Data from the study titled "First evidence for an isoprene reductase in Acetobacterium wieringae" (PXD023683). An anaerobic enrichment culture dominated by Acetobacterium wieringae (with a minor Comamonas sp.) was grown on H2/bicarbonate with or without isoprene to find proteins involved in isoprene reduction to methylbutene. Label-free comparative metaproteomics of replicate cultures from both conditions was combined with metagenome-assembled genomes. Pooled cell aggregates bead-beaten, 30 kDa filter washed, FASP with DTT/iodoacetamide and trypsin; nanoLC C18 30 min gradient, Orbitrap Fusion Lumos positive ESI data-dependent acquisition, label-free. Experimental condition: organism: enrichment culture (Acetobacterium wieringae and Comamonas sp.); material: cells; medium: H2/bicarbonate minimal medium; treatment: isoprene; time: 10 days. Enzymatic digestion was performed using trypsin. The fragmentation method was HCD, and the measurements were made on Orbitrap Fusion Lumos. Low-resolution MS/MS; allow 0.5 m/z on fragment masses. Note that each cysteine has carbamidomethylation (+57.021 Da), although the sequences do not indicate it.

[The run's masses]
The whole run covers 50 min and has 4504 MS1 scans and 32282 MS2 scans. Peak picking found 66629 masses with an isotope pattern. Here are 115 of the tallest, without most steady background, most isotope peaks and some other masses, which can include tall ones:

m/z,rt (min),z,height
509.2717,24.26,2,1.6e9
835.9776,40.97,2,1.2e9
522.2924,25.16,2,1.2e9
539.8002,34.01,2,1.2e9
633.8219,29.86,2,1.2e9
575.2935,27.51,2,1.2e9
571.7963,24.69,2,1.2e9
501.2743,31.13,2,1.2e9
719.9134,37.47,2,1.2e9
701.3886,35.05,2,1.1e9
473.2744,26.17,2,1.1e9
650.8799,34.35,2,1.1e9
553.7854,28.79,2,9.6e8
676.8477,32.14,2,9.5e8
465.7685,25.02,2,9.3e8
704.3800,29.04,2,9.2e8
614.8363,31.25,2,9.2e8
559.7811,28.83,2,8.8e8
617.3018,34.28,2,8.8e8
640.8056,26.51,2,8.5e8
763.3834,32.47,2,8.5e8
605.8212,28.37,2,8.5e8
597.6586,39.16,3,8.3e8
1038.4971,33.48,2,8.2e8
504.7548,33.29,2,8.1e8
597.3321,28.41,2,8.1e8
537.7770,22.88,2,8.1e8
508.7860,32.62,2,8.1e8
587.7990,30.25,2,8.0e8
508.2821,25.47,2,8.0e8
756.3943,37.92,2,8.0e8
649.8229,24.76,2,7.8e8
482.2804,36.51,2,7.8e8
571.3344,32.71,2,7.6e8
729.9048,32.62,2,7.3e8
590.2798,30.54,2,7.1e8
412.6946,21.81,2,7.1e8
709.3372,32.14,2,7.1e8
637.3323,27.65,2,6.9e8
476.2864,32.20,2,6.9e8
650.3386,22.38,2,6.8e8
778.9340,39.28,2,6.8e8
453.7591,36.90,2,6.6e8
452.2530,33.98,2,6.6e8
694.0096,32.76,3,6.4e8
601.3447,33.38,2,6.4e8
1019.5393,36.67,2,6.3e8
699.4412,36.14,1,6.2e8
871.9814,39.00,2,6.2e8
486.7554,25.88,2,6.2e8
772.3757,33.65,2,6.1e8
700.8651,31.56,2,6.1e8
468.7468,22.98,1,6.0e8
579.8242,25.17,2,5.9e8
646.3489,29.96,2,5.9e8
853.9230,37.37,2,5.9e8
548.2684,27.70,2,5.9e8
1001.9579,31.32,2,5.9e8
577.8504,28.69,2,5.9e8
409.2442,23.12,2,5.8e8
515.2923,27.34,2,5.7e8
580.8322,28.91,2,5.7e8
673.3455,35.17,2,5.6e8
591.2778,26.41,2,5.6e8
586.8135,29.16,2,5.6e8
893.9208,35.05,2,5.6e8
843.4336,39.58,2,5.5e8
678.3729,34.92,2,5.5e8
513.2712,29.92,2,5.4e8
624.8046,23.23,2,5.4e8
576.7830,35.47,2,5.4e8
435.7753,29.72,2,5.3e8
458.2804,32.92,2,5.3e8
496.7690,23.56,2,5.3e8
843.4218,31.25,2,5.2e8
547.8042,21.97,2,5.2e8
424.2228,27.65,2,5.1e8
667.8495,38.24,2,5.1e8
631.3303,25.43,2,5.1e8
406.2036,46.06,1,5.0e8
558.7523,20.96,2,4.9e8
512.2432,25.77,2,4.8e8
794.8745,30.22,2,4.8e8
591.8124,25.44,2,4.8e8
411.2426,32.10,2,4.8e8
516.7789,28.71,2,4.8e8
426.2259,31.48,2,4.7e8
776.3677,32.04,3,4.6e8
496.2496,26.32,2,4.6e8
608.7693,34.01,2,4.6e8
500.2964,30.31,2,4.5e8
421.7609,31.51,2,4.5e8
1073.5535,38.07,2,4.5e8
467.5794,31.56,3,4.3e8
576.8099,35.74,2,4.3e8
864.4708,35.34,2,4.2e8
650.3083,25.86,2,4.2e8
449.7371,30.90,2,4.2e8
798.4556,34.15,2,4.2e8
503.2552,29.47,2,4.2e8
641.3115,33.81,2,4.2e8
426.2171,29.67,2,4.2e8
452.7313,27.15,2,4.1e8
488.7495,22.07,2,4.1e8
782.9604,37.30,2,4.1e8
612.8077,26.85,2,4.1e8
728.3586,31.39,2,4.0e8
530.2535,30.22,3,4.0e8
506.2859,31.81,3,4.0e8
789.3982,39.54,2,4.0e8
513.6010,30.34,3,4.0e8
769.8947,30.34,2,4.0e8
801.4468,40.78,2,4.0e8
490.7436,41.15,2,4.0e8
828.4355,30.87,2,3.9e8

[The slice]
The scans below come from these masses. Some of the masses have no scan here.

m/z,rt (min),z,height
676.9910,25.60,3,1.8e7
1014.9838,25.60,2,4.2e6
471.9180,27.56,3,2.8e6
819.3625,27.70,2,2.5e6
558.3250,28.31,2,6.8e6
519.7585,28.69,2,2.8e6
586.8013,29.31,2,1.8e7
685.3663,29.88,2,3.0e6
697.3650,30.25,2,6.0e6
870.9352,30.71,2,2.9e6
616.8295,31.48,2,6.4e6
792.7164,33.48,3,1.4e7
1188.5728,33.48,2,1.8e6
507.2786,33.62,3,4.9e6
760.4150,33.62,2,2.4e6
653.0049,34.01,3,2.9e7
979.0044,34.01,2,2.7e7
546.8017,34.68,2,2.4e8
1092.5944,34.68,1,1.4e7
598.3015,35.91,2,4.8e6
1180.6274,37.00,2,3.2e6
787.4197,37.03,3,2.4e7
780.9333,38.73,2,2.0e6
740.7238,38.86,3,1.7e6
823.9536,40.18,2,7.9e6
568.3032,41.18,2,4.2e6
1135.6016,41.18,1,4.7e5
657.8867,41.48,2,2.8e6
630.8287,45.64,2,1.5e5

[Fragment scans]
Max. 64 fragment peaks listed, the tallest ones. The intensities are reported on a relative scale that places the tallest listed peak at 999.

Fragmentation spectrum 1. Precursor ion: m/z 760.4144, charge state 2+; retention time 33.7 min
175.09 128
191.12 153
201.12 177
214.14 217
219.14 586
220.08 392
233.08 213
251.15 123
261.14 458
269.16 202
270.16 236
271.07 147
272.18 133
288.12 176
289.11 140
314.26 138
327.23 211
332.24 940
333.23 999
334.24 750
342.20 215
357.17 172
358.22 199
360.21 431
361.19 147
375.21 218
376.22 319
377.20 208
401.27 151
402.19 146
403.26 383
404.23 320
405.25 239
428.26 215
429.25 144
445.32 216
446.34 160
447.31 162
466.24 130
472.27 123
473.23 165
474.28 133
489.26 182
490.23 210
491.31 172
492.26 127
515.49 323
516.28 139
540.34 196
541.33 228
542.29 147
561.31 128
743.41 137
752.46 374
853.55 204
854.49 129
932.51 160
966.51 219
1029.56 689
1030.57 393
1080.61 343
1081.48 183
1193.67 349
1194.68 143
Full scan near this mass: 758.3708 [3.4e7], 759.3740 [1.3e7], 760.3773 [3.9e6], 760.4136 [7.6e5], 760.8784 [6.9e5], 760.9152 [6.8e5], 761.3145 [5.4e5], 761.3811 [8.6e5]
Marked peaks: 175.09 -> y1+; 403.26 -> y3+; 540.34 -> y4+; 752.46 -> y6+; 853.55 -> y7+; 966.51 -> y8+; 1080.61 -> y9+; 1193.67 -> y10+; 214.14 -> b3+; 327.23 -> b4+; 854.49 -> y7+ isotope; 1081.48 -> y9+ isotope; 1194.68 -> y10+ isotope
Sequences that fit: {"AAAILNLTPDHLDR": "90%"}

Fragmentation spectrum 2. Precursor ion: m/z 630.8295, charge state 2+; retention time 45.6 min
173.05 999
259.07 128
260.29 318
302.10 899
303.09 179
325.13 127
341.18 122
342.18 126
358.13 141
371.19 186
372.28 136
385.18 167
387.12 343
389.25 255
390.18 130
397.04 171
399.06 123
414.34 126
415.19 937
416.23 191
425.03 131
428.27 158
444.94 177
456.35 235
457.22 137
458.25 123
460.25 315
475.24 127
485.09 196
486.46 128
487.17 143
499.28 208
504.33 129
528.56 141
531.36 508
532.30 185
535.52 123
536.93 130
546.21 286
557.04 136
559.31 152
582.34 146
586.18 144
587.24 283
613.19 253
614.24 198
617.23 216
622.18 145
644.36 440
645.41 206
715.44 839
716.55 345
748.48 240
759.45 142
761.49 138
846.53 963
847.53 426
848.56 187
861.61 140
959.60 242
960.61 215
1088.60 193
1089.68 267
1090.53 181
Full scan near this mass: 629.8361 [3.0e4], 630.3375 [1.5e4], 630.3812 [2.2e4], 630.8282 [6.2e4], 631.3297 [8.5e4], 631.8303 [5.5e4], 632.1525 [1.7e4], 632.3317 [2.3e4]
Marked peaks: 260.29 -> y2+; 389.25 -> y3+; 460.25 -> y4+; 531.36 -> y5+; 644.36 -> y6+; 715.44 -> y7+; 846.53 -> y8+; 959.60 -> y9+; 1088.60 -> y10+; 173.05 -> b1+; 302.10 -> b2+; 415.19 -> b3+; 546.21 -> b4+; 617.23 -> b5+; 371.19 -> y3-H2O+; 387.12 -> a3+; 416.23 -> b3+ isotope; 532.30 -> y5+ isotope; 645.41 -> y6+ isotope; 716.55 -> y7+ isotope; 847.53 -> y8+ isotope
Sequences that fit: {"(+43.01)-EELMAIAAELK": "85%", "none of these": "15%"}

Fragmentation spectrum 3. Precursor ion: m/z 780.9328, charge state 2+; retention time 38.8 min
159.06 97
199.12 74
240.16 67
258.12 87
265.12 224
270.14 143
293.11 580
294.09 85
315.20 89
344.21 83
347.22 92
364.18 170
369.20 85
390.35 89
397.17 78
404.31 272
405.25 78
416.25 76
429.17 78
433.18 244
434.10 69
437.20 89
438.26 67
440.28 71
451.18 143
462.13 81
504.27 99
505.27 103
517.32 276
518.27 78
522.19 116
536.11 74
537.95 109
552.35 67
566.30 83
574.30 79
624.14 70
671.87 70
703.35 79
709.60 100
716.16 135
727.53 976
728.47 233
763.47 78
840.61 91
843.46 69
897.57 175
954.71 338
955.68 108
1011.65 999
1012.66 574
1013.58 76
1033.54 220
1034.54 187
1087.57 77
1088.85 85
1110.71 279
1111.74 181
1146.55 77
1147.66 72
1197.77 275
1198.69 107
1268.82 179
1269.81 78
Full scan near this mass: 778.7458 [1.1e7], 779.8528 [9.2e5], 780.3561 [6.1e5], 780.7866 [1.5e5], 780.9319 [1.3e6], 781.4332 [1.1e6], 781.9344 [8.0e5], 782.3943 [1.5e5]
Marked peaks: 347.22 -> y3+; 404.31 -> y4+; 517.32 -> y5+; 727.53 -> y7+; 840.61 -> y8+; 897.57 -> y9+; 954.71 -> y10+; 1011.65 -> y11+; 1110.71 -> y12+; 1197.77 -> y13+; 1268.82 -> y14+; 293.11 -> b2+; 364.18 -> b3+; 451.18 -> b4+; 440.28 -> y9-H2O++; 433.18 -> b4-H2O+; 703.35 -> b8-H2O+; 265.12 -> a2+; 522.19 -> a5+; 405.25 -> y4+ isotope; 434.10 -> b4-H2O+ isotope; 518.27 -> y5+ isotope; 728.47 -> y7+ isotope; 955.68 -> y10+ isotope; 1012.66 -> y11+ isotope; 1111.74 -> y12+ isotope; 1198.69 -> y13+ isotope; 1269.81 -> y14+ isotope
Sequences that fit: {"YEASVGGGIPIIGSLK": "99%"}

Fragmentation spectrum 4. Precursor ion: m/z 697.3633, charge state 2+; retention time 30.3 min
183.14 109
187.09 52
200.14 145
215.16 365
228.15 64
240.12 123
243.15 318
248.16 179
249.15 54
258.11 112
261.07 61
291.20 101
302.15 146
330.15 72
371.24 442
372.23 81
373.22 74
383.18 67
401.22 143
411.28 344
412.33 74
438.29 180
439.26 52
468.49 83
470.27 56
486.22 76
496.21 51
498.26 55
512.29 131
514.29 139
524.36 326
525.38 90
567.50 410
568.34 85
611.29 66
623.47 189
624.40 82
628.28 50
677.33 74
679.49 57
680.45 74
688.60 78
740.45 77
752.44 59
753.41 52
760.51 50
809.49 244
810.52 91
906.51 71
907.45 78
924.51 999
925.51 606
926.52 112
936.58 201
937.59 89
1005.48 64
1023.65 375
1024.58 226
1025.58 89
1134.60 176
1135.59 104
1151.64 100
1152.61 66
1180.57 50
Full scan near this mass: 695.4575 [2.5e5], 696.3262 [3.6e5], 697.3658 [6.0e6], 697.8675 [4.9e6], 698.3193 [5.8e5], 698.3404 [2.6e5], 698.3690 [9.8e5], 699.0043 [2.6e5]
Marked peaks: 248.16 -> y2+; 411.28 -> y3+; 524.36 -> y4+; 623.47 -> y5+; 752.44 -> y6+; 809.49 -> y7+; 924.51 -> y8+; 1023.65 -> y9+; 512.29 -> y9++; 1151.64 -> y10+; 243.15 -> b2+; 371.24 -> b3+; 470.27 -> b4+; 906.51 -> y8-H2O+; 907.45 -> y8-NH3+; 1005.48 -> y9-H2O+; 1134.60 -> y10-NH3+; 215.16 -> a2+; 567.50 -> y10-H2O++ or b5-H2O+; 688.60 -> p-H2O++; 372.23 -> b3+ isotope; 412.33 -> y3+ isotope; 525.38 -> y4+ isotope; 624.40 -> y5+ isotope; 810.52 -> y7+ isotope; 925.51 -> y8+ isotope; 1024.58 -> y9+ isotope; 1135.59 -> y10-NH3+ isotope; 1152.61 -> y10+ isotope
Sequences that fit: {"LEQVN(+0.98)GEVLYTK": "98%"}

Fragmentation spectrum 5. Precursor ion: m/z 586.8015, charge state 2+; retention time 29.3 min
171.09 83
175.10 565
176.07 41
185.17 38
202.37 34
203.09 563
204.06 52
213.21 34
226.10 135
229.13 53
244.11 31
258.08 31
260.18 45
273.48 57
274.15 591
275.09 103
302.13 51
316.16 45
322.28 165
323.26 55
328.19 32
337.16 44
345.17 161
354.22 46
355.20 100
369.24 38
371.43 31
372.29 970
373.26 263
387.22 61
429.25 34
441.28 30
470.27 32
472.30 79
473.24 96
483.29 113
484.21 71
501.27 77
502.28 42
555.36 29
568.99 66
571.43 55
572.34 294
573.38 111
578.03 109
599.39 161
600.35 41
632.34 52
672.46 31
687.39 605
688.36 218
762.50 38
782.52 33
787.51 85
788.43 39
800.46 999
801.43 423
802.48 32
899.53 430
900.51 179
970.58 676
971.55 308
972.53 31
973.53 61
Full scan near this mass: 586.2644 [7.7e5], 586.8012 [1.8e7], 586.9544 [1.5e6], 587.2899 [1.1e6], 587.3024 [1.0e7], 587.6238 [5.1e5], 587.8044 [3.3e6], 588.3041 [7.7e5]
Marked peaks: 372.29 -> y3+; 501.27 -> y4+; 572.34 -> y5+; 687.39 -> y6+; 800.46 -> y7+; 899.53 -> y8+; 970.58 -> y9+; 203.09 -> b2+; 274.15 -> b3+; 373.26 -> b4+; 672.46 -> b7+; 354.22 -> y3-H2O+; 483.29 -> y4-H2O+; 555.36 -> y5-NH3+; 782.52 -> y7-H2O+; 185.17 -> b2-H2O+; 175.10 -> a2+; 345.17 -> a4+; 355.20 -> b4-H2O+ or y3-NH3+; 578.03 -> p-H2O++; 573.38 -> y5+ isotope; 688.36 -> y6+ isotope; 900.51 -> y8+ isotope; 971.55 -> y9+ isotope
Sequences that fit: {"AMAVLN(+0.98)AEPQK": "90%"}

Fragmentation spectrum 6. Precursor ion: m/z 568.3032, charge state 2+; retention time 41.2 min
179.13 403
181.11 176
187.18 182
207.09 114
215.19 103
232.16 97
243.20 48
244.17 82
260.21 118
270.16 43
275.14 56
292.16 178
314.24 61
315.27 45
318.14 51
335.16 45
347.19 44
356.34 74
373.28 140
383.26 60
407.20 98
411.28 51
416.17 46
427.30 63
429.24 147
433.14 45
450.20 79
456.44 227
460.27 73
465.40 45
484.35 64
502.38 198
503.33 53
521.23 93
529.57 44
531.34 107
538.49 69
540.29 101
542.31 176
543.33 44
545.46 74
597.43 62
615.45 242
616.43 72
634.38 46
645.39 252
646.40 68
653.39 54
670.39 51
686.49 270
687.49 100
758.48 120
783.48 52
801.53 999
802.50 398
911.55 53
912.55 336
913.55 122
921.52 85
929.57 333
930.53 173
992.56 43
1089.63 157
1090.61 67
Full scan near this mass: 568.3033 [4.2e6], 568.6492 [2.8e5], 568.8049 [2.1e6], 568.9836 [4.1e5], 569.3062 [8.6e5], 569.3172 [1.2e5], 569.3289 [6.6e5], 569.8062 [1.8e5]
Marked peaks: 260.21 -> y2+; 373.28 -> y3+; 502.38 -> y4+; 615.45 -> y5+; 686.49 -> y6+; 801.53 -> y7+; 929.57 -> y8+; 465.40 -> y8++; 207.09 -> b1+; 335.16 -> b2+; 450.20 -> b3+; 521.23 -> b4+; 634.38 -> b5+; 243.20 -> y2-NH3+; 356.34 -> y3-NH3+; 484.35 -> y4-H2O+; 597.43 -> y5-H2O+; 783.48 -> y7-H2O+; 911.55 -> y8-H2O+; 912.55 -> y8-NH3+; 456.44 -> y8-H2O++; 318.14 -> b2-NH3+; 433.14 -> b3-NH3+; 179.13 -> a1+; 687.49 -> y6+ isotope; 802.50 -> y7+ isotope; 913.55 -> y8-NH3+ isotope; 930.53 -> y8+ isotope
Sequences that fit: {"(+43.01)-YQDALELIK": "85%", "none of these": "15%"}

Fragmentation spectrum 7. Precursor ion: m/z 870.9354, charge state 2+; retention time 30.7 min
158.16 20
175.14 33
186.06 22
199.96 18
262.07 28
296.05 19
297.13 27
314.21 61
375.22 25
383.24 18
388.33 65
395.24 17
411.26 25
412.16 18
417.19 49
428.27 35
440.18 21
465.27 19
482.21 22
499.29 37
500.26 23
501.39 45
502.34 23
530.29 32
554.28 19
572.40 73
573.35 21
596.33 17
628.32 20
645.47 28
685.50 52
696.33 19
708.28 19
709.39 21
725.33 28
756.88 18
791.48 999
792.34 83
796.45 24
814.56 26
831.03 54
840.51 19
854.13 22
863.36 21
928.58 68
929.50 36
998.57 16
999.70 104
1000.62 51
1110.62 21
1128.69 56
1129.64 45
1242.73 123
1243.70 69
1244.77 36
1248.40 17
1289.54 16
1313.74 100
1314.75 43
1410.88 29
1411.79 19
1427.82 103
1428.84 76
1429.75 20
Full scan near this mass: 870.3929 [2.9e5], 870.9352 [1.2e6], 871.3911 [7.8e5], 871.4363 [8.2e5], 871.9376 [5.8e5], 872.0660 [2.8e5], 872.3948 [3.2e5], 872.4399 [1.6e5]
Marked peaks: 175.14 -> y1+; 388.33 -> y3+; 501.39 -> y4+; 572.40 -> y5+; 685.50 -> y6+; 814.56 -> y7+; 928.58 -> y8+; 999.70 -> y9+; 1128.69 -> y10+; 1242.73 -> y11+; 1313.74 -> y12+; 1427.82 -> y13+; 186.06 -> b2+; 314.21 -> b3+; 428.27 -> b4+; 499.29 -> b5+; 1110.62 -> y10-H2O+; 297.13 -> b3-NH3+; 411.26 -> b4-NH3+; 482.21 -> b5-NH3+; 596.33 -> b6-NH3+; 725.33 -> b7-NH3+; 573.35 -> y5+ isotope; 929.50 -> y8+ isotope; 1000.62 -> y9+ isotope; 1129.64 -> y10+ isotope; 1243.70 -> y11+ isotope; 1314.75 -> y12+ isotope; 1428.84 -> y13+ isotope
Sequences that fit: {"NAQNANEANELAINVR": "99%"}

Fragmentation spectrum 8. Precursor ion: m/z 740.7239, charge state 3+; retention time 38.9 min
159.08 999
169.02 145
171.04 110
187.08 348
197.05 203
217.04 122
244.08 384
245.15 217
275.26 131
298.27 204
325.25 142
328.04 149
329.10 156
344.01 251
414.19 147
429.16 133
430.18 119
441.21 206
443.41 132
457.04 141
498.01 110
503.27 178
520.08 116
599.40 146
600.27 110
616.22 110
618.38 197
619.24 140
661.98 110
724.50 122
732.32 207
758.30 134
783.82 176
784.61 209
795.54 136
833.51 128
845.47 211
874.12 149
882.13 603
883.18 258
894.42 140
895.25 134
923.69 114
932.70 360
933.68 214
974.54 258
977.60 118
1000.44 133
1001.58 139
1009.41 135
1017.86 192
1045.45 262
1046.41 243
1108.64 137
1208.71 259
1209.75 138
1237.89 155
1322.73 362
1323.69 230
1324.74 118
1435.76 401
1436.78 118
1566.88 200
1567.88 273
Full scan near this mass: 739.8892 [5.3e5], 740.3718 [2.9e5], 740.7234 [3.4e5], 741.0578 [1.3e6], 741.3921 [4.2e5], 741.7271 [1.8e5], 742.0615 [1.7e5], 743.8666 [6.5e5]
Marked peaks: 275.26 -> y2+; 503.27 -> y4+; 618.38 -> y5+; 845.47 -> y7+; 974.54 -> y8+; 1045.45 -> y9+; 1208.71 -> y10+; 1322.73 -> y11+; 661.98 -> y11++; 1435.76 -> y12+; 1566.88 -> y13+; 783.82 -> y13++; 833.51 -> y14++; 882.13 -> y15++; 932.70 -> y16++; 1017.86 -> y18++; 187.08 -> b2+; 244.08 -> b3+; 923.69 -> y16-H2O++; 169.02 -> b2-H2O+; 498.01 -> b10-H2O++; 159.08 -> a2+; 1209.75 -> y10+ isotope; 1323.69 -> y11+ isotope; 1436.78 -> y12+ isotope
Sequences that fit: {"SVGITPVMLNYAENLDDLKK": "99%"}

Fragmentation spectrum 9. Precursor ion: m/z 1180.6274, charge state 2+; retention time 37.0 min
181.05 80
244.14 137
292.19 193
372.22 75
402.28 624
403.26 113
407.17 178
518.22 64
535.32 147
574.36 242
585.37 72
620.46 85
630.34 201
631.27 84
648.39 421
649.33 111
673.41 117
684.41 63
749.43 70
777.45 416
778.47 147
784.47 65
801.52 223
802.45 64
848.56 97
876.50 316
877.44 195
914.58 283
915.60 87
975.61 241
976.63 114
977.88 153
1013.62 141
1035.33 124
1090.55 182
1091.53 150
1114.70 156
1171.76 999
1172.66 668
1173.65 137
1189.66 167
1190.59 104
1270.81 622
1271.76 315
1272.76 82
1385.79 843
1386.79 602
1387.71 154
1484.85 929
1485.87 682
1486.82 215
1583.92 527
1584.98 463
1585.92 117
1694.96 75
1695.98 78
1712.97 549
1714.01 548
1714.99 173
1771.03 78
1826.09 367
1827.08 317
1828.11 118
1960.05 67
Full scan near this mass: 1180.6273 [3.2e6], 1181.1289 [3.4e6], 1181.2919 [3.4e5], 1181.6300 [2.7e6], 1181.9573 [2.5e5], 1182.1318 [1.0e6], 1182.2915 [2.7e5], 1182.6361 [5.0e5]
Marked peaks: 402.28 -> y4+; 574.36 -> y6+; 673.41 -> y7+; 801.52 -> y8+; 914.58 -> y9+; 1013.62 -> y10+; 1114.70 -> y11+; 1270.81 -> y13+; 1385.79 -> y14+; 1484.85 -> y15+; 1583.92 -> y16+; 1712.97 -> y17+; 1826.09 -> y18+; 977.88 -> y19++; 1035.33 -> y20++; 292.19 -> b2+; 407.17 -> b3+; 535.32 -> b4+; 648.39 -> b5+; 777.45 -> b6+; 876.50 -> b7+; 975.61 -> b8+; 1090.55 -> b9+; 1189.66 -> b10+; 784.47 -> y8-NH3+; 684.41 -> y14-H2O++; 1694.96 -> y17-H2O+; 518.22 -> b4-NH3+; 630.34 -> b5-H2O+; 620.46 -> a5+; 749.43 -> a6+; 848.56 -> a7+; 403.26 -> y4+ isotope; 631.27 -> b5-H2O+ isotope; 649.33 -> b5+ isotope; 778.47 -> b6+ isotope; 802.45 -> y8+ isotope; 877.44 -> b7+ isotope; 915.60 -> y9+ isotope; 976.63 -> b8+ isotope; 1091.53 -> b9+ isotope; 1190.59 -> b10+ isotope; 1271.76 -> y13+ isotope; 1386.79 -> y14+ isotope; 1485.87 -> y15+ isotope; 1584.98 -> y16+ isotope; 1714.01 -> y17+ isotope; 1827.08 -> y18+ isotope
Sequences that fit: {"YQDKLEVVDVGTVIQVGDGVAR": "99%"}

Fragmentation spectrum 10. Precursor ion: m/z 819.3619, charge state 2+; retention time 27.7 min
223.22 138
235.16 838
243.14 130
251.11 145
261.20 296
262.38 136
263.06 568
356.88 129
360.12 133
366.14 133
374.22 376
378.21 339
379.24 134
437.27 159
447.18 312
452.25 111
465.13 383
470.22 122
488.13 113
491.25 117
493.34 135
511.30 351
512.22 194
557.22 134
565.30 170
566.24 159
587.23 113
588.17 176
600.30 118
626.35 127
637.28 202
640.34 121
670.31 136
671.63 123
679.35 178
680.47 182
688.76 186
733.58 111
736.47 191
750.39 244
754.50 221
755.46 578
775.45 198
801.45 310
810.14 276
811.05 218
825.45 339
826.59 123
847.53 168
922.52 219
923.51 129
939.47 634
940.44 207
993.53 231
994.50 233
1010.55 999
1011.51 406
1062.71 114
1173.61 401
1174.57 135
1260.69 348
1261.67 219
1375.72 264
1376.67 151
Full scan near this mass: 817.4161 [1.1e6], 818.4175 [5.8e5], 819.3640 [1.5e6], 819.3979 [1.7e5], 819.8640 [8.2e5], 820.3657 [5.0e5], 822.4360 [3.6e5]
Marked peaks: 261.20 -> y2+; 374.22 -> y3+; 511.30 -> y4+; 626.35 -> y5+; 754.50 -> y6+; 825.45 -> y7+; 939.47 -> y8+; 470.22 -> y8++; 1010.55 -> y9+; 1173.61 -> y10+; 587.23 -> y10++; 1260.69 -> y11+; 1375.72 -> y12+; 263.06 -> b2+; 378.21 -> b3+; 465.13 -> b4+; 243.14 -> y2-H2O+; 493.34 -> y4-H2O+; 736.47 -> y6-H2O+; 922.52 -> y8-NH3+; 993.53 -> y9-NH3+; 360.12 -> b3-H2O+; 447.18 -> b4-H2O+; 994.50 -> b9-H2O+; 235.16 -> a2+; 437.27 -> a4+; 600.30 -> a5+; 826.59 -> y7+ isotope; 923.51 -> y8-NH3+ isotope; 940.44 -> y8+ isotope; 1011.51 -> y9+ isotope; 1174.57 -> y10+ isotope; 1261.67 -> y11+ isotope; 1376.67 -> y12+ isotope
Sequences that fit: {"DFDSYANAQDHINK": "99%"}

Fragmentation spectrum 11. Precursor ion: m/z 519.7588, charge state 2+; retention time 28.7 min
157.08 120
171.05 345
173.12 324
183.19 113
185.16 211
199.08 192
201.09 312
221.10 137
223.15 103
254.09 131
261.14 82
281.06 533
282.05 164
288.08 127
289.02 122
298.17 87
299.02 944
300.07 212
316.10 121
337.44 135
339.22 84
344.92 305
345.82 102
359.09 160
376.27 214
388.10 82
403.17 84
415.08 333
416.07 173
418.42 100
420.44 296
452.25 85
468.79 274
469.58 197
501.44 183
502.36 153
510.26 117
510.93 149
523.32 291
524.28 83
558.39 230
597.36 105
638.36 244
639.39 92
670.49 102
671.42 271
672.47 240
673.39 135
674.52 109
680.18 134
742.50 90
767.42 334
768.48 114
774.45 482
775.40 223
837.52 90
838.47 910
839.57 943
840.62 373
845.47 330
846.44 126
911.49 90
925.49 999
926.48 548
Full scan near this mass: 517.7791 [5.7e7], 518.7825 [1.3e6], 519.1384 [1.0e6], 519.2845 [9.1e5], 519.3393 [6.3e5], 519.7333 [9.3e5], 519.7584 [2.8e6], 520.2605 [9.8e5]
Marked peaks: 376.27 -> y4+; 523.32 -> y5+; 638.36 -> y6+; 767.42 -> y7+; 838.47 -> y8+; 925.49 -> y9+; 201.09 -> b2+; 183.19 -> b2-H2O+; 173.12 -> a2+; 510.93 -> p-H2O++; 524.28 -> y5+ isotope; 639.39 -> y6+ isotope; 768.48 -> y7+ isotope; 926.48 -> y9+ isotope
Sequences that fit: {"LSAEDFSAAK": "99%"}

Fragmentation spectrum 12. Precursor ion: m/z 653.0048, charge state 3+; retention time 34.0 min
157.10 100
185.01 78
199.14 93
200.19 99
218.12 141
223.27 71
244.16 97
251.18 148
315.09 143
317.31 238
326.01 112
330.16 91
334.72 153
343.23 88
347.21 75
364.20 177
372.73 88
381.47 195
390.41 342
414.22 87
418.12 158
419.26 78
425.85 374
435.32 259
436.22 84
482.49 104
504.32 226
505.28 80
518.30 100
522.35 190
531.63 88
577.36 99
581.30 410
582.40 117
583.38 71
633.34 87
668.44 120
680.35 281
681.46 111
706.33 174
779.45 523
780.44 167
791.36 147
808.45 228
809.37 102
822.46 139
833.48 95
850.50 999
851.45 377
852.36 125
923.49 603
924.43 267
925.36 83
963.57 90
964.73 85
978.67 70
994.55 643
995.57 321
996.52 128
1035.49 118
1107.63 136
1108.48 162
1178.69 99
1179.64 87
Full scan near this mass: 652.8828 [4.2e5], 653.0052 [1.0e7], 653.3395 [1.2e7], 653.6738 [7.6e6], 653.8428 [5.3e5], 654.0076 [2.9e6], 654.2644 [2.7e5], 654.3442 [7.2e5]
Marked peaks: 218.12 -> y2+; 347.21 -> y3+; 418.12 -> y4+; 581.30 -> y5+; 680.35 -> y6+; 808.45 -> y7+; 923.49 -> y8+; 994.55 -> y9+; 1107.63 -> y10+; 1178.69 -> y11+; 251.18 -> b2+; 364.20 -> b3+; 435.32 -> b4+; 522.35 -> b5+; 779.45 -> b7+; 390.41 -> b7++; 850.50 -> b8+; 425.85 -> b8++; 963.57 -> b9+; 482.49 -> b9++; 200.19 -> y2-H2O+; 330.16 -> y3-NH3+; 504.32 -> b5-H2O+; 633.34 -> b6-H2O+; 833.48 -> b8-NH3+; 223.27 -> a2+; 822.46 -> a8+; 436.22 -> b4+ isotope; 505.28 -> b5-H2O+ isotope; 582.40 -> y5+ isotope; 681.46 -> y6+ isotope; 780.44 -> b7+ isotope; 809.37 -> y7+ isotope; 851.45 -> b8+ isotope; 924.43 -> y8+ isotope; 995.57 -> y9+ isotope; 1179.64 -> y11+ isotope
Sequences that fit: {"HILASEQALADQVYAEAK": "99%"}

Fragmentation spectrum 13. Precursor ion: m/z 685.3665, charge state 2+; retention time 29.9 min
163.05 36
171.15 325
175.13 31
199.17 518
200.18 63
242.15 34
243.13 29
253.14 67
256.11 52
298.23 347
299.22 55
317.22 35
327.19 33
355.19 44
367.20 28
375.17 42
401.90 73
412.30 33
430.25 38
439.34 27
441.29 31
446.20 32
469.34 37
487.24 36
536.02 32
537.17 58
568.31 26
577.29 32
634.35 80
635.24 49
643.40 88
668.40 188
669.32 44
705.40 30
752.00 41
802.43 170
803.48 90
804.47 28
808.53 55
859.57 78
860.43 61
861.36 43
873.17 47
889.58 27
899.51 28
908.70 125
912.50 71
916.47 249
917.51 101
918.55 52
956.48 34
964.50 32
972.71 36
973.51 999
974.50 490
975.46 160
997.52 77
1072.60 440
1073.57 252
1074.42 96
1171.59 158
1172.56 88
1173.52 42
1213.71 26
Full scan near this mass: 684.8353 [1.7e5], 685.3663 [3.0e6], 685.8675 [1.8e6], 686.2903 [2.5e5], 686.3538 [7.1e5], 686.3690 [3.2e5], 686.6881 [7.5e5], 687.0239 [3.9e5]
Marked peaks: 175.13 -> y1+; 317.22 -> y3+; 446.20 -> y4+; 577.29 -> y5+; 634.35 -> y6+; 705.40 -> y7+; 802.43 -> y8+; 401.90 -> y8++; 859.57 -> y9+; 430.25 -> y9++; 916.47 -> y10+; 973.51 -> y11+; 487.24 -> y11++; 1072.60 -> y12+; 1171.59 -> y13+; 199.17 -> b2+; 298.23 -> b3+; 568.31 -> b7+; 899.51 -> y10-NH3+; 956.48 -> y11-NH3+; 171.15 -> a2+; 803.48 -> y8+ isotope; 917.51 -> y10+ isotope; 974.50 -> y11+ isotope; 1073.57 -> y12+ isotope; 1172.56 -> y13+ isotope
Sequences that fit: {"VVVVGGGPAGMEAAR": "99%"}

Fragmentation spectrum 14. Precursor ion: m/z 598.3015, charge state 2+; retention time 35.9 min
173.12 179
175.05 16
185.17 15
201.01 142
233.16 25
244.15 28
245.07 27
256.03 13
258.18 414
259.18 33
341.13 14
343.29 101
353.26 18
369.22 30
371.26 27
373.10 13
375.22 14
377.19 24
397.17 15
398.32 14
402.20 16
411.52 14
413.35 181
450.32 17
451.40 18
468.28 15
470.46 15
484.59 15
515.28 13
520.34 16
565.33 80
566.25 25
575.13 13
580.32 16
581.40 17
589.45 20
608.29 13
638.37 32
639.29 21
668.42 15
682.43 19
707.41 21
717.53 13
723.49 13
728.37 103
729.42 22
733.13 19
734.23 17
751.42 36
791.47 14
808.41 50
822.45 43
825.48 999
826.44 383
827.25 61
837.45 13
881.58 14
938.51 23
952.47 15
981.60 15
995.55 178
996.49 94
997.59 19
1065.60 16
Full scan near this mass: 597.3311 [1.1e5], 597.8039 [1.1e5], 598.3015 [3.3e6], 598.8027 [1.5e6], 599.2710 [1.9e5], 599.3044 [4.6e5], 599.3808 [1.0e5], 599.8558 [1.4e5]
Marked peaks: 377.19 -> y3+; 565.33 -> y5+; 728.37 -> y6+; 825.48 -> y7+; 413.35 -> y7++; 938.51 -> y8+; 995.55 -> y9+; 201.01 -> b2+; 258.18 -> b3+; 371.26 -> b4+; 808.41 -> y7-NH3+; 173.12 -> a2+; 343.29 -> a4+; 566.25 -> y5+ isotope; 729.42 -> y6+ isotope; 826.44 -> y7+ isotope; 996.49 -> y9+ isotope
Sequences that fit: {"SLGLPYGMAMR": "99%"}

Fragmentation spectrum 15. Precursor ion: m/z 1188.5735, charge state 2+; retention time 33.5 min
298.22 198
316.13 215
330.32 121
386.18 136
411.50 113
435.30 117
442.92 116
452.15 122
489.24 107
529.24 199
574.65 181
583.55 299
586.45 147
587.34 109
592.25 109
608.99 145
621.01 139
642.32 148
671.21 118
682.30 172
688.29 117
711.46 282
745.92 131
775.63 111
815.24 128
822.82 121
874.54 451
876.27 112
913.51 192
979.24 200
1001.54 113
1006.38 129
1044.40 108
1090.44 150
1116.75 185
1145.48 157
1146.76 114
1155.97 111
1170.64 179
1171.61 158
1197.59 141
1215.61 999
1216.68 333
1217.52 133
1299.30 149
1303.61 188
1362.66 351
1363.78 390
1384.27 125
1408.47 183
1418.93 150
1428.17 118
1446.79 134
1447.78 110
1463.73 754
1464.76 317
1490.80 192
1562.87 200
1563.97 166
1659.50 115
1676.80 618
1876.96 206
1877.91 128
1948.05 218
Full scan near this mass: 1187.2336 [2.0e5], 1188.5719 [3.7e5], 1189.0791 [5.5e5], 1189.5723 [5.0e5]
Marked peaks: 711.46 -> y6+; 874.54 -> y7+; 1215.61 -> y10+; 1362.66 -> y11+; 1463.73 -> y12+; 1562.87 -> y13+; 1676.80 -> y14+; 1876.96 -> y16+; 1948.05 -> y17+; 913.51 -> b9+; 1197.59 -> y10-H2O+; 1446.79 -> y12-NH3+; 682.30 -> b7-H2O+; 1216.68 -> y10+ isotope; 1447.78 -> y12-NH3+ isotope; 1464.76 -> y12+ isotope; 1563.97 -> y13+ isotope; 1877.91 -> y16+ isotope
Sequences that fit: {"IGEEATVNVTFPDEYHAENLK": "99%"}

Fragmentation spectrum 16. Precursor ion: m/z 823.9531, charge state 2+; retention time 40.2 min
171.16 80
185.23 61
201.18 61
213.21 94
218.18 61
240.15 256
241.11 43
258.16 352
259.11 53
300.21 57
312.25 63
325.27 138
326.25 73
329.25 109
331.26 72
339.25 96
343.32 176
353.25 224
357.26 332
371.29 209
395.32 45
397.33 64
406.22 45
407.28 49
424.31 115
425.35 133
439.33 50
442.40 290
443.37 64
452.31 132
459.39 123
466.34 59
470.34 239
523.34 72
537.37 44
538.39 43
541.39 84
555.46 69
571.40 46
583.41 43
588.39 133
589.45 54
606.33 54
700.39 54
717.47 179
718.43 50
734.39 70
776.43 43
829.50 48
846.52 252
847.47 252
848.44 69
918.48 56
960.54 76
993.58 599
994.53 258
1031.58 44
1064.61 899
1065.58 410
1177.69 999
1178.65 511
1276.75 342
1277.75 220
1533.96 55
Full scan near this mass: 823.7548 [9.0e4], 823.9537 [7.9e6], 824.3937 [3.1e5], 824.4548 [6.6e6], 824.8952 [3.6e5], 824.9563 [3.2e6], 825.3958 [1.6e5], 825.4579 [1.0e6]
Marked peaks: 218.18 -> y2+; 331.26 -> y3+; 459.39 -> y4+; 588.39 -> y5+; 717.47 -> y6+; 846.52 -> y7+; 993.58 -> y8+; 1064.61 -> y9+; 1177.69 -> y10+; 1276.75 -> y11+; 1533.96 -> y14+; 171.16 -> b2+; 258.16 -> b3+; 371.29 -> b4+; 470.34 -> b5+; 583.41 -> b6+; 201.18 -> y2-NH3+; 571.40 -> y5-NH3+; 700.39 -> y6-NH3+; 829.50 -> y7-NH3+; 240.15 -> b3-H2O+; 353.25 -> b4-H2O+; 452.31 -> b5-H2O+; 343.32 -> a4+; 442.40 -> a5+; 555.46 -> a6+; 1031.58 -> a10+; 718.43 -> y6+ isotope; 994.53 -> y8+ isotope; 1065.58 -> y9+ isotope; 1178.65 -> y10+ isotope; 1277.75 -> y11+ isotope
Sequences that fit: {"IGSLVLAFEEEQLAK": "99%"}

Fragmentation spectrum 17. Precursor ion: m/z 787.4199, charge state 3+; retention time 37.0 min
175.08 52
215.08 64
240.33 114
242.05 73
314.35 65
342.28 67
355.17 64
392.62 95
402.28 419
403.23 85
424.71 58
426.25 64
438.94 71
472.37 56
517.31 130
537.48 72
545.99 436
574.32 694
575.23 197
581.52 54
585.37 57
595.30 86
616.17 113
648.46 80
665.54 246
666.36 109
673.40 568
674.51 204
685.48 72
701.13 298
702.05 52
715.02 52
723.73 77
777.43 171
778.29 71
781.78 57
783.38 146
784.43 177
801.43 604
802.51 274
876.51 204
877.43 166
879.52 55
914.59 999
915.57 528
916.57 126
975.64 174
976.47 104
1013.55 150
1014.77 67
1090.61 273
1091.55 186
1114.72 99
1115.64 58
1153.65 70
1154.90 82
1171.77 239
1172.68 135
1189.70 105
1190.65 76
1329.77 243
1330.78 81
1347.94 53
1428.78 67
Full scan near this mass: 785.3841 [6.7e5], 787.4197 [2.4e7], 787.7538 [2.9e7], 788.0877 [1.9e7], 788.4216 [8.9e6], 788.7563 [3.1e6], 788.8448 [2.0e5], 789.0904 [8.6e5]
Same neutral mass as scan 9, in a different charge state and at about the same time. The peaks in common include that scan's b10+, y4+, y6+, y7+, y8+, y9+, y10+ and y11+.
Marked peaks: 175.08 -> y1+; 402.28 -> y4+; 517.31 -> y5+; 574.32 -> y6+; 673.40 -> y7+; 801.43 -> y8+; 914.59 -> y9+; 1013.55 -> y10+; 1114.72 -> y11+; 1171.77 -> y12+; 648.46 -> b5+; 777.43 -> b6+; 876.51 -> b7+; 438.94 -> b7++; 975.64 -> b8+; 1090.61 -> b9+; 545.99 -> b9++; 1189.70 -> b10+; 595.30 -> b10++; 784.43 -> y8-NH3+; 1153.65 -> y12-H2O+; 1329.77 -> b12-H2O+; 665.54 -> b12-H2O++; 1428.78 -> b13-H2O+; 715.02 -> b13-H2O++; 783.38 -> y8-H2O+ or y16-H2O++; 781.78 -> p-H2O+++; 403.23 -> y4+ isotope; 575.23 -> y6+ isotope; 778.29 -> b6+ isotope; 802.51 -> y8+ isotope; 915.57 -> y9+ isotope; 976.47 -> b8+ isotope; 1091.55 -> b9+ isotope; 1115.64 -> y11+ isotope; 1190.65 -> b10+ isotope; 1330.78 -> b12-H2O+ isotope
Sequences that fit: {"YQDKLEVVDVGTVIQVGDGVAR": "99%"}

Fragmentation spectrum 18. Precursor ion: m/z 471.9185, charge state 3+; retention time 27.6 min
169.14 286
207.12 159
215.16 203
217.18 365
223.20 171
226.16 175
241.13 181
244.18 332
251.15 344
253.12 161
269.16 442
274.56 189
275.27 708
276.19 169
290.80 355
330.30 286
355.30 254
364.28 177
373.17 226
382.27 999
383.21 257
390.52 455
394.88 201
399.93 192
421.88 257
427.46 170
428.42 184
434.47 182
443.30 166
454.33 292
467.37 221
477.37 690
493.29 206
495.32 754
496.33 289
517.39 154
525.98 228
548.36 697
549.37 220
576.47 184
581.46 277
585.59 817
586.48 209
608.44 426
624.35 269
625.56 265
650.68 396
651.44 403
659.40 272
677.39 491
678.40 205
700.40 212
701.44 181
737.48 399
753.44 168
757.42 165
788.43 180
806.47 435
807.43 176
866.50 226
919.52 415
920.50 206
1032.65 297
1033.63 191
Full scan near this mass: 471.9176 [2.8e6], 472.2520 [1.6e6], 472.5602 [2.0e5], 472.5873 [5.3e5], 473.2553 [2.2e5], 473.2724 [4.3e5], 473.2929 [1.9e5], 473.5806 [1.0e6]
Marked peaks: 275.27 -> y2+; 477.37 -> y4+; 548.36 -> y5+; 677.39 -> y6+; 806.47 -> y7+; 919.52 -> y8+; 1032.65 -> y9+; 585.59 -> y10++; 650.68 -> y11++; 382.27 -> b3+; 495.32 -> b4+; 608.44 -> b5+; 737.48 -> b6+; 866.50 -> b7+; 659.40 -> y6-H2O+; 788.43 -> y7-H2O+; 394.88 -> y7-H2O++; 364.28 -> b3-H2O+; 217.18 -> a2+; 467.37 -> a4+; 383.21 -> b3+ isotope; 496.33 -> b4+ isotope; 549.37 -> y5+ isotope; 678.40 -> y6+ isotope; 807.43 -> y7+ isotope; 920.50 -> y8+ isotope; 1033.63 -> y9+ isotope
Sequences that fit: {"IMHLIEEASDKK": "99%"}

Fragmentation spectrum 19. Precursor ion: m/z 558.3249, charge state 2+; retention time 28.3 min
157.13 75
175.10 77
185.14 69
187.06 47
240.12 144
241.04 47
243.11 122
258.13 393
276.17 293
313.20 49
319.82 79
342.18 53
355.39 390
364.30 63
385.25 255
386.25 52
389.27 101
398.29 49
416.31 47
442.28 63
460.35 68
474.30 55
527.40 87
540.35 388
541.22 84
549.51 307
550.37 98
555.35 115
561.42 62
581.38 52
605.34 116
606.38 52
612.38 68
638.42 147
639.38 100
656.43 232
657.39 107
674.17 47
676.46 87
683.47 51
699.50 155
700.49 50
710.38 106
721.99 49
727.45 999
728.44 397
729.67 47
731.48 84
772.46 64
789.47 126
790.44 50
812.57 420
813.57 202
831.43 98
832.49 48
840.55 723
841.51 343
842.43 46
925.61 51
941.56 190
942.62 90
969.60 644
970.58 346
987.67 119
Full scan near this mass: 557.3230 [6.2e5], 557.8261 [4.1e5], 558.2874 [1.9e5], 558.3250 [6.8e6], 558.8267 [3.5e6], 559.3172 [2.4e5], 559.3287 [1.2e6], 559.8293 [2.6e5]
Marked peaks: 276.17 -> y2+; 389.27 -> y3+; 460.35 -> y4+; 561.42 -> y5+; 731.48 -> y7+; 385.25 -> b3+; 555.35 -> b5+; 656.43 -> b6+; 727.45 -> b7+; 840.55 -> b8+; 969.60 -> b9+; 258.13 -> y2-H2O+; 638.42 -> b6-H2O+; 710.38 -> b7-NH3+; 527.40 -> a5+; 941.56 -> y9-H2O+ or a9+; 549.51 -> p-H2O++; 386.25 -> b3+ isotope; 728.44 -> b7+ isotope; 841.51 -> b8+ isotope; 970.58 -> b9+ isotope
Sequences that fit: {"RIDGITAIEK": "99%"}

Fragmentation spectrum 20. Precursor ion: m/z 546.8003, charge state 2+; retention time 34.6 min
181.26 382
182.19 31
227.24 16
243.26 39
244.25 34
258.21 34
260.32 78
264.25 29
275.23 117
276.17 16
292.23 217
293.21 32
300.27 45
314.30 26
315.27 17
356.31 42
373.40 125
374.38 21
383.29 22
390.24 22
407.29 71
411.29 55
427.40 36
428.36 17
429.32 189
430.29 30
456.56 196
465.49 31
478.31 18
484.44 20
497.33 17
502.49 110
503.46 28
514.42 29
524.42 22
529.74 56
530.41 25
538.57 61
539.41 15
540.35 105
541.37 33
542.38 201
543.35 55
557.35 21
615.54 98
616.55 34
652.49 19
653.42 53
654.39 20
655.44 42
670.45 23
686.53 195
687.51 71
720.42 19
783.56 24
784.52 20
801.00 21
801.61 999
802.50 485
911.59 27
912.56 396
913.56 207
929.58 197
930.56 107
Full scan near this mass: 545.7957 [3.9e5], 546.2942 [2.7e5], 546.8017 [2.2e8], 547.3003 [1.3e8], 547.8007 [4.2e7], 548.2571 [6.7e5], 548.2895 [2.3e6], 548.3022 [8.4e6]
Against scan 6, the neutral mass is about 43.01 Da lighter. Shared peaks include that scan's y2+, y3+, y4+, y5+, y6+, y7+ and y8++. Shifted by that mass: scan 6's b2+ to 292.23, b3+ to 407.29, b4+ to 478.31.
Marked peaks: 260.32 -> y2+; 373.40 -> y3+; 502.49 -> y4+; 615.54 -> y5+; 686.53 -> y6+; 801.61 -> y7+; 465.49 -> y8++; 292.23 -> b2+; 407.29 -> b3+; 478.31 -> b4+; 720.42 -> b6+; 356.31 -> y3-NH3+; 484.44 -> y4-H2O+; 783.56 -> y7-H2O+; 911.59 -> y8-H2O+; 456.56 -> y8-H2O++; 275.23 -> b2-NH3+; 390.24 -> b3-NH3+; 264.25 -> a2+; 929.58 -> y8+ or b8-NH3+; 374.38 -> y3+ isotope; 503.46 -> y4+ isotope; 616.55 -> y5+ isotope; 687.51 -> y6+ isotope; 802.50 -> y7+ isotope
Sequences that fit: {"YQDALELIK": "99%"}

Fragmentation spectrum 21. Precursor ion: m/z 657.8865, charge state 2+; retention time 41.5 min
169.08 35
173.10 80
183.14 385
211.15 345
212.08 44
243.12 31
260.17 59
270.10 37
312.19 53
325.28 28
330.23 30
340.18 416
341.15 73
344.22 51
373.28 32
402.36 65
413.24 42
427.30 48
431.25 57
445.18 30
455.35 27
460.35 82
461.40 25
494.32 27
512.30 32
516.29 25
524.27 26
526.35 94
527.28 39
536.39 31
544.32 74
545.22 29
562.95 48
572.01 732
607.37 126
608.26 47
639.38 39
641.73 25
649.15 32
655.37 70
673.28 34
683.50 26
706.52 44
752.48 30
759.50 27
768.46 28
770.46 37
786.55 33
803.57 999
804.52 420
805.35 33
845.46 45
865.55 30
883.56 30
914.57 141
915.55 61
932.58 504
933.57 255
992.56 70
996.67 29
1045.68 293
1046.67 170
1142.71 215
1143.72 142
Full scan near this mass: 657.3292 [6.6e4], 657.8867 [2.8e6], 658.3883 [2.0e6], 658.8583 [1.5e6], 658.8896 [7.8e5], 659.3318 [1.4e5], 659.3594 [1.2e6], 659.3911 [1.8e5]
Marked peaks: 260.17 -> y2+; 373.28 -> y3+; 460.35 -> y4+; 607.37 -> y5+; 706.52 -> y6+; 803.57 -> y7+; 402.36 -> y7++; 932.58 -> y8+; 1045.68 -> y9+; 1142.71 -> y10+; 572.01 -> y10++; 173.10 -> b2+; 270.10 -> b3+; 512.30 -> b5+; 243.12 -> y2-NH3+; 786.55 -> y7-NH3+; 494.32 -> b5-H2O+; 914.57 -> y8-H2O+ or a9+; 461.40 -> y4+ isotope; 608.26 -> y5+ isotope; 804.52 -> y7+ isotope; 933.57 -> y8+ isotope; 1046.67 -> y9+ isotope; 1143.72 -> y10+ isotope
Sequences that fit: {"TAPLEPVFSILK": "99%"}

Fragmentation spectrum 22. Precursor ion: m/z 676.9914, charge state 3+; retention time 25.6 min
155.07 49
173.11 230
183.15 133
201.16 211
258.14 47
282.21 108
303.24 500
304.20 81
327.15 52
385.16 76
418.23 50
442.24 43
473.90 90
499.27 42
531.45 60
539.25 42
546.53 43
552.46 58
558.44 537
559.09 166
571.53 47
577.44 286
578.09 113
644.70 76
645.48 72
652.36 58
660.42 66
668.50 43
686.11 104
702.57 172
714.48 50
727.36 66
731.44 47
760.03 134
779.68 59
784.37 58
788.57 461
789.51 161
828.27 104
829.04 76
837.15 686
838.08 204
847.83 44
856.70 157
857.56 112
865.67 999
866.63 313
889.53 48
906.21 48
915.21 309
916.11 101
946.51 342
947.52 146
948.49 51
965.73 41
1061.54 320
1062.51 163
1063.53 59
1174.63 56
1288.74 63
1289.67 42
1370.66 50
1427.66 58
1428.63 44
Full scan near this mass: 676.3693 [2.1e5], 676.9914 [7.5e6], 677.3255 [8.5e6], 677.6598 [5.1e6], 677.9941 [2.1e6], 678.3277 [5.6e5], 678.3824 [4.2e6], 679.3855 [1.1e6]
Marked peaks: 303.24 -> y2+; 418.23 -> y3+; 660.42 -> y5+; 731.44 -> y6+; 889.53 -> y8+; 946.51 -> y9+; 473.90 -> y9++; 1061.54 -> y10+; 531.45 -> y10++; 1174.63 -> y11+; 1288.74 -> y12+; 702.57 -> y13++; 760.03 -> y14++; 837.15 -> y16++; 558.44 -> y16+++; 865.67 -> y17++; 577.44 -> y17+++; 915.21 -> y18++; 965.73 -> y19++; 201.16 -> b2+; 714.48 -> y6-NH3+; 856.70 -> y17-H2O++; 183.15 -> b2-H2O+; 282.21 -> b3-H2O+; 173.11 -> a2+; 788.57 -> y15++ or y7+; 947.52 -> y9+ isotope; 1062.51 -> y10+ isotope; 1289.67 -> y12+ isotope
Sequences that fit: {"VTVGPGDDNIDGTGANKDQR": "99%"}

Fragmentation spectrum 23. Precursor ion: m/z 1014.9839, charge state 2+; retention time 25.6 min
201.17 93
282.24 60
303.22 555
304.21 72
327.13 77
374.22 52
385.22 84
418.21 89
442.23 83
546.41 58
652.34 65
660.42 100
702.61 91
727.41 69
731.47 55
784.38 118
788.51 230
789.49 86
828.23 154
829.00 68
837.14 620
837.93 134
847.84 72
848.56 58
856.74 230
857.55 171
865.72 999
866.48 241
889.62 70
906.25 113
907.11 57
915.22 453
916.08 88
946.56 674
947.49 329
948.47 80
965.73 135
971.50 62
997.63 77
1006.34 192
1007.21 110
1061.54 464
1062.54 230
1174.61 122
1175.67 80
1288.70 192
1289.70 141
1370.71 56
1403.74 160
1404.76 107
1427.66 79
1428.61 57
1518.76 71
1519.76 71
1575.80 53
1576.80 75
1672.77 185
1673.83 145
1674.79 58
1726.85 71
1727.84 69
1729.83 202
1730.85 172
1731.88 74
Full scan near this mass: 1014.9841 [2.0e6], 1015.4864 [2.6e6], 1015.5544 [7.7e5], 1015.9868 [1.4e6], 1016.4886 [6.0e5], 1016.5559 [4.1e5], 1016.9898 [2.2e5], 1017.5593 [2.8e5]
The same neutral mass as scan 22, at another charge and at about the same time. The peaks in common include scan 22's y10+, y11+, y12+, y13++, y16++, y17++, y18++ and y19++.
Marked peaks: 303.22 -> y2+; 418.21 -> y3+; 546.41 -> y4+; 660.42 -> y5+; 731.47 -> y6+; 889.62 -> y8+; 946.56 -> y9+; 1061.54 -> y10+; 1174.61 -> y11+; 1288.70 -> y12+; 1403.74 -> y13+; 702.61 -> y13++; 1518.76 -> y14+; 1575.80 -> y15+; 1672.77 -> y16+; 837.14 -> y16++; 1729.83 -> y17+; 865.72 -> y17++; 915.22 -> y18++; 965.73 -> y19++; 201.17 -> b2+; 1726.85 -> b18+; 282.24 -> b3-H2O+; 788.51 -> y7+ or y15++; 1006.34 -> p-H2O++; 947.49 -> y9+ isotope; 1062.54 -> y10+ isotope; 1175.67 -> y11+ isotope; 1289.70 -> y12+ isotope; 1404.76 -> y13+ isotope; 1519.76 -> y14+ isotope; 1673.83 -> y16+ isotope; 1727.84 -> b18+ isotope; 1730.85 -> y17+ isotope
Sequences that fit: {"VTVGPGDDNIDGTGANKDQR": "99%"}

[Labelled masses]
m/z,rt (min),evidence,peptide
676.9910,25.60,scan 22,VTVGPGDDNIDGTGANKDQR
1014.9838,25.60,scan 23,VTVGPGDDNIDGTGANKDQR
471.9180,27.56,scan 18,IMHLIEEASDKK
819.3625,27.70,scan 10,DFDSYANAQDHINK
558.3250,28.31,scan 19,RIDGITAIEK
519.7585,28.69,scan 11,LSAEDFSAAK
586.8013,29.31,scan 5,AMAVLN(+0.98)AEPQK
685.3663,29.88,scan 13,VVVVGGGPAGMEAAR
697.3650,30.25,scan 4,LEQVN(+0.98)GEVLYTK
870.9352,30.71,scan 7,NAQNANEANELAINVR
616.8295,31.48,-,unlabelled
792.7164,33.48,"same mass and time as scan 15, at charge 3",IGEEATVNVTFPDEYHAENLK
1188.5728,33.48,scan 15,IGEEATVNVTFPDEYHAENLK
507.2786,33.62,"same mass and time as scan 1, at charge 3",AAAILNLTPDHLDR
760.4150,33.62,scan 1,AAAILNLTPDHLDR
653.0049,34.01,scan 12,HILASEQALADQVYAEAK
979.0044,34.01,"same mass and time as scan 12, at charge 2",HILASEQALADQVYAEAK
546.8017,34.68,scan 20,YQDALELIK
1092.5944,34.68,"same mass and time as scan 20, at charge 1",YQDALELIK
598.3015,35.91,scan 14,SLGLPYGMAMR
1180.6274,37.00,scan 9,YQDKLEVVDVGTVIQVGDGVAR
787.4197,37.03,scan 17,YQDKLEVVDVGTVIQVGDGVAR
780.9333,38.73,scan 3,YEASVGGGIPIIGSLK
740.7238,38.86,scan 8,SVGITPVMLNYAENLDDLKK
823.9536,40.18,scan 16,IGSLVLAFEEEQLAK
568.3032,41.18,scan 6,(+43.01)-YQDALELIK
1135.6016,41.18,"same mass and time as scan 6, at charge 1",(+43.01)-YQDALELIK
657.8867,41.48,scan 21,TAPLEPVFSILK
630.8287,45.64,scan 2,(+43.01)-EELMAIAAELK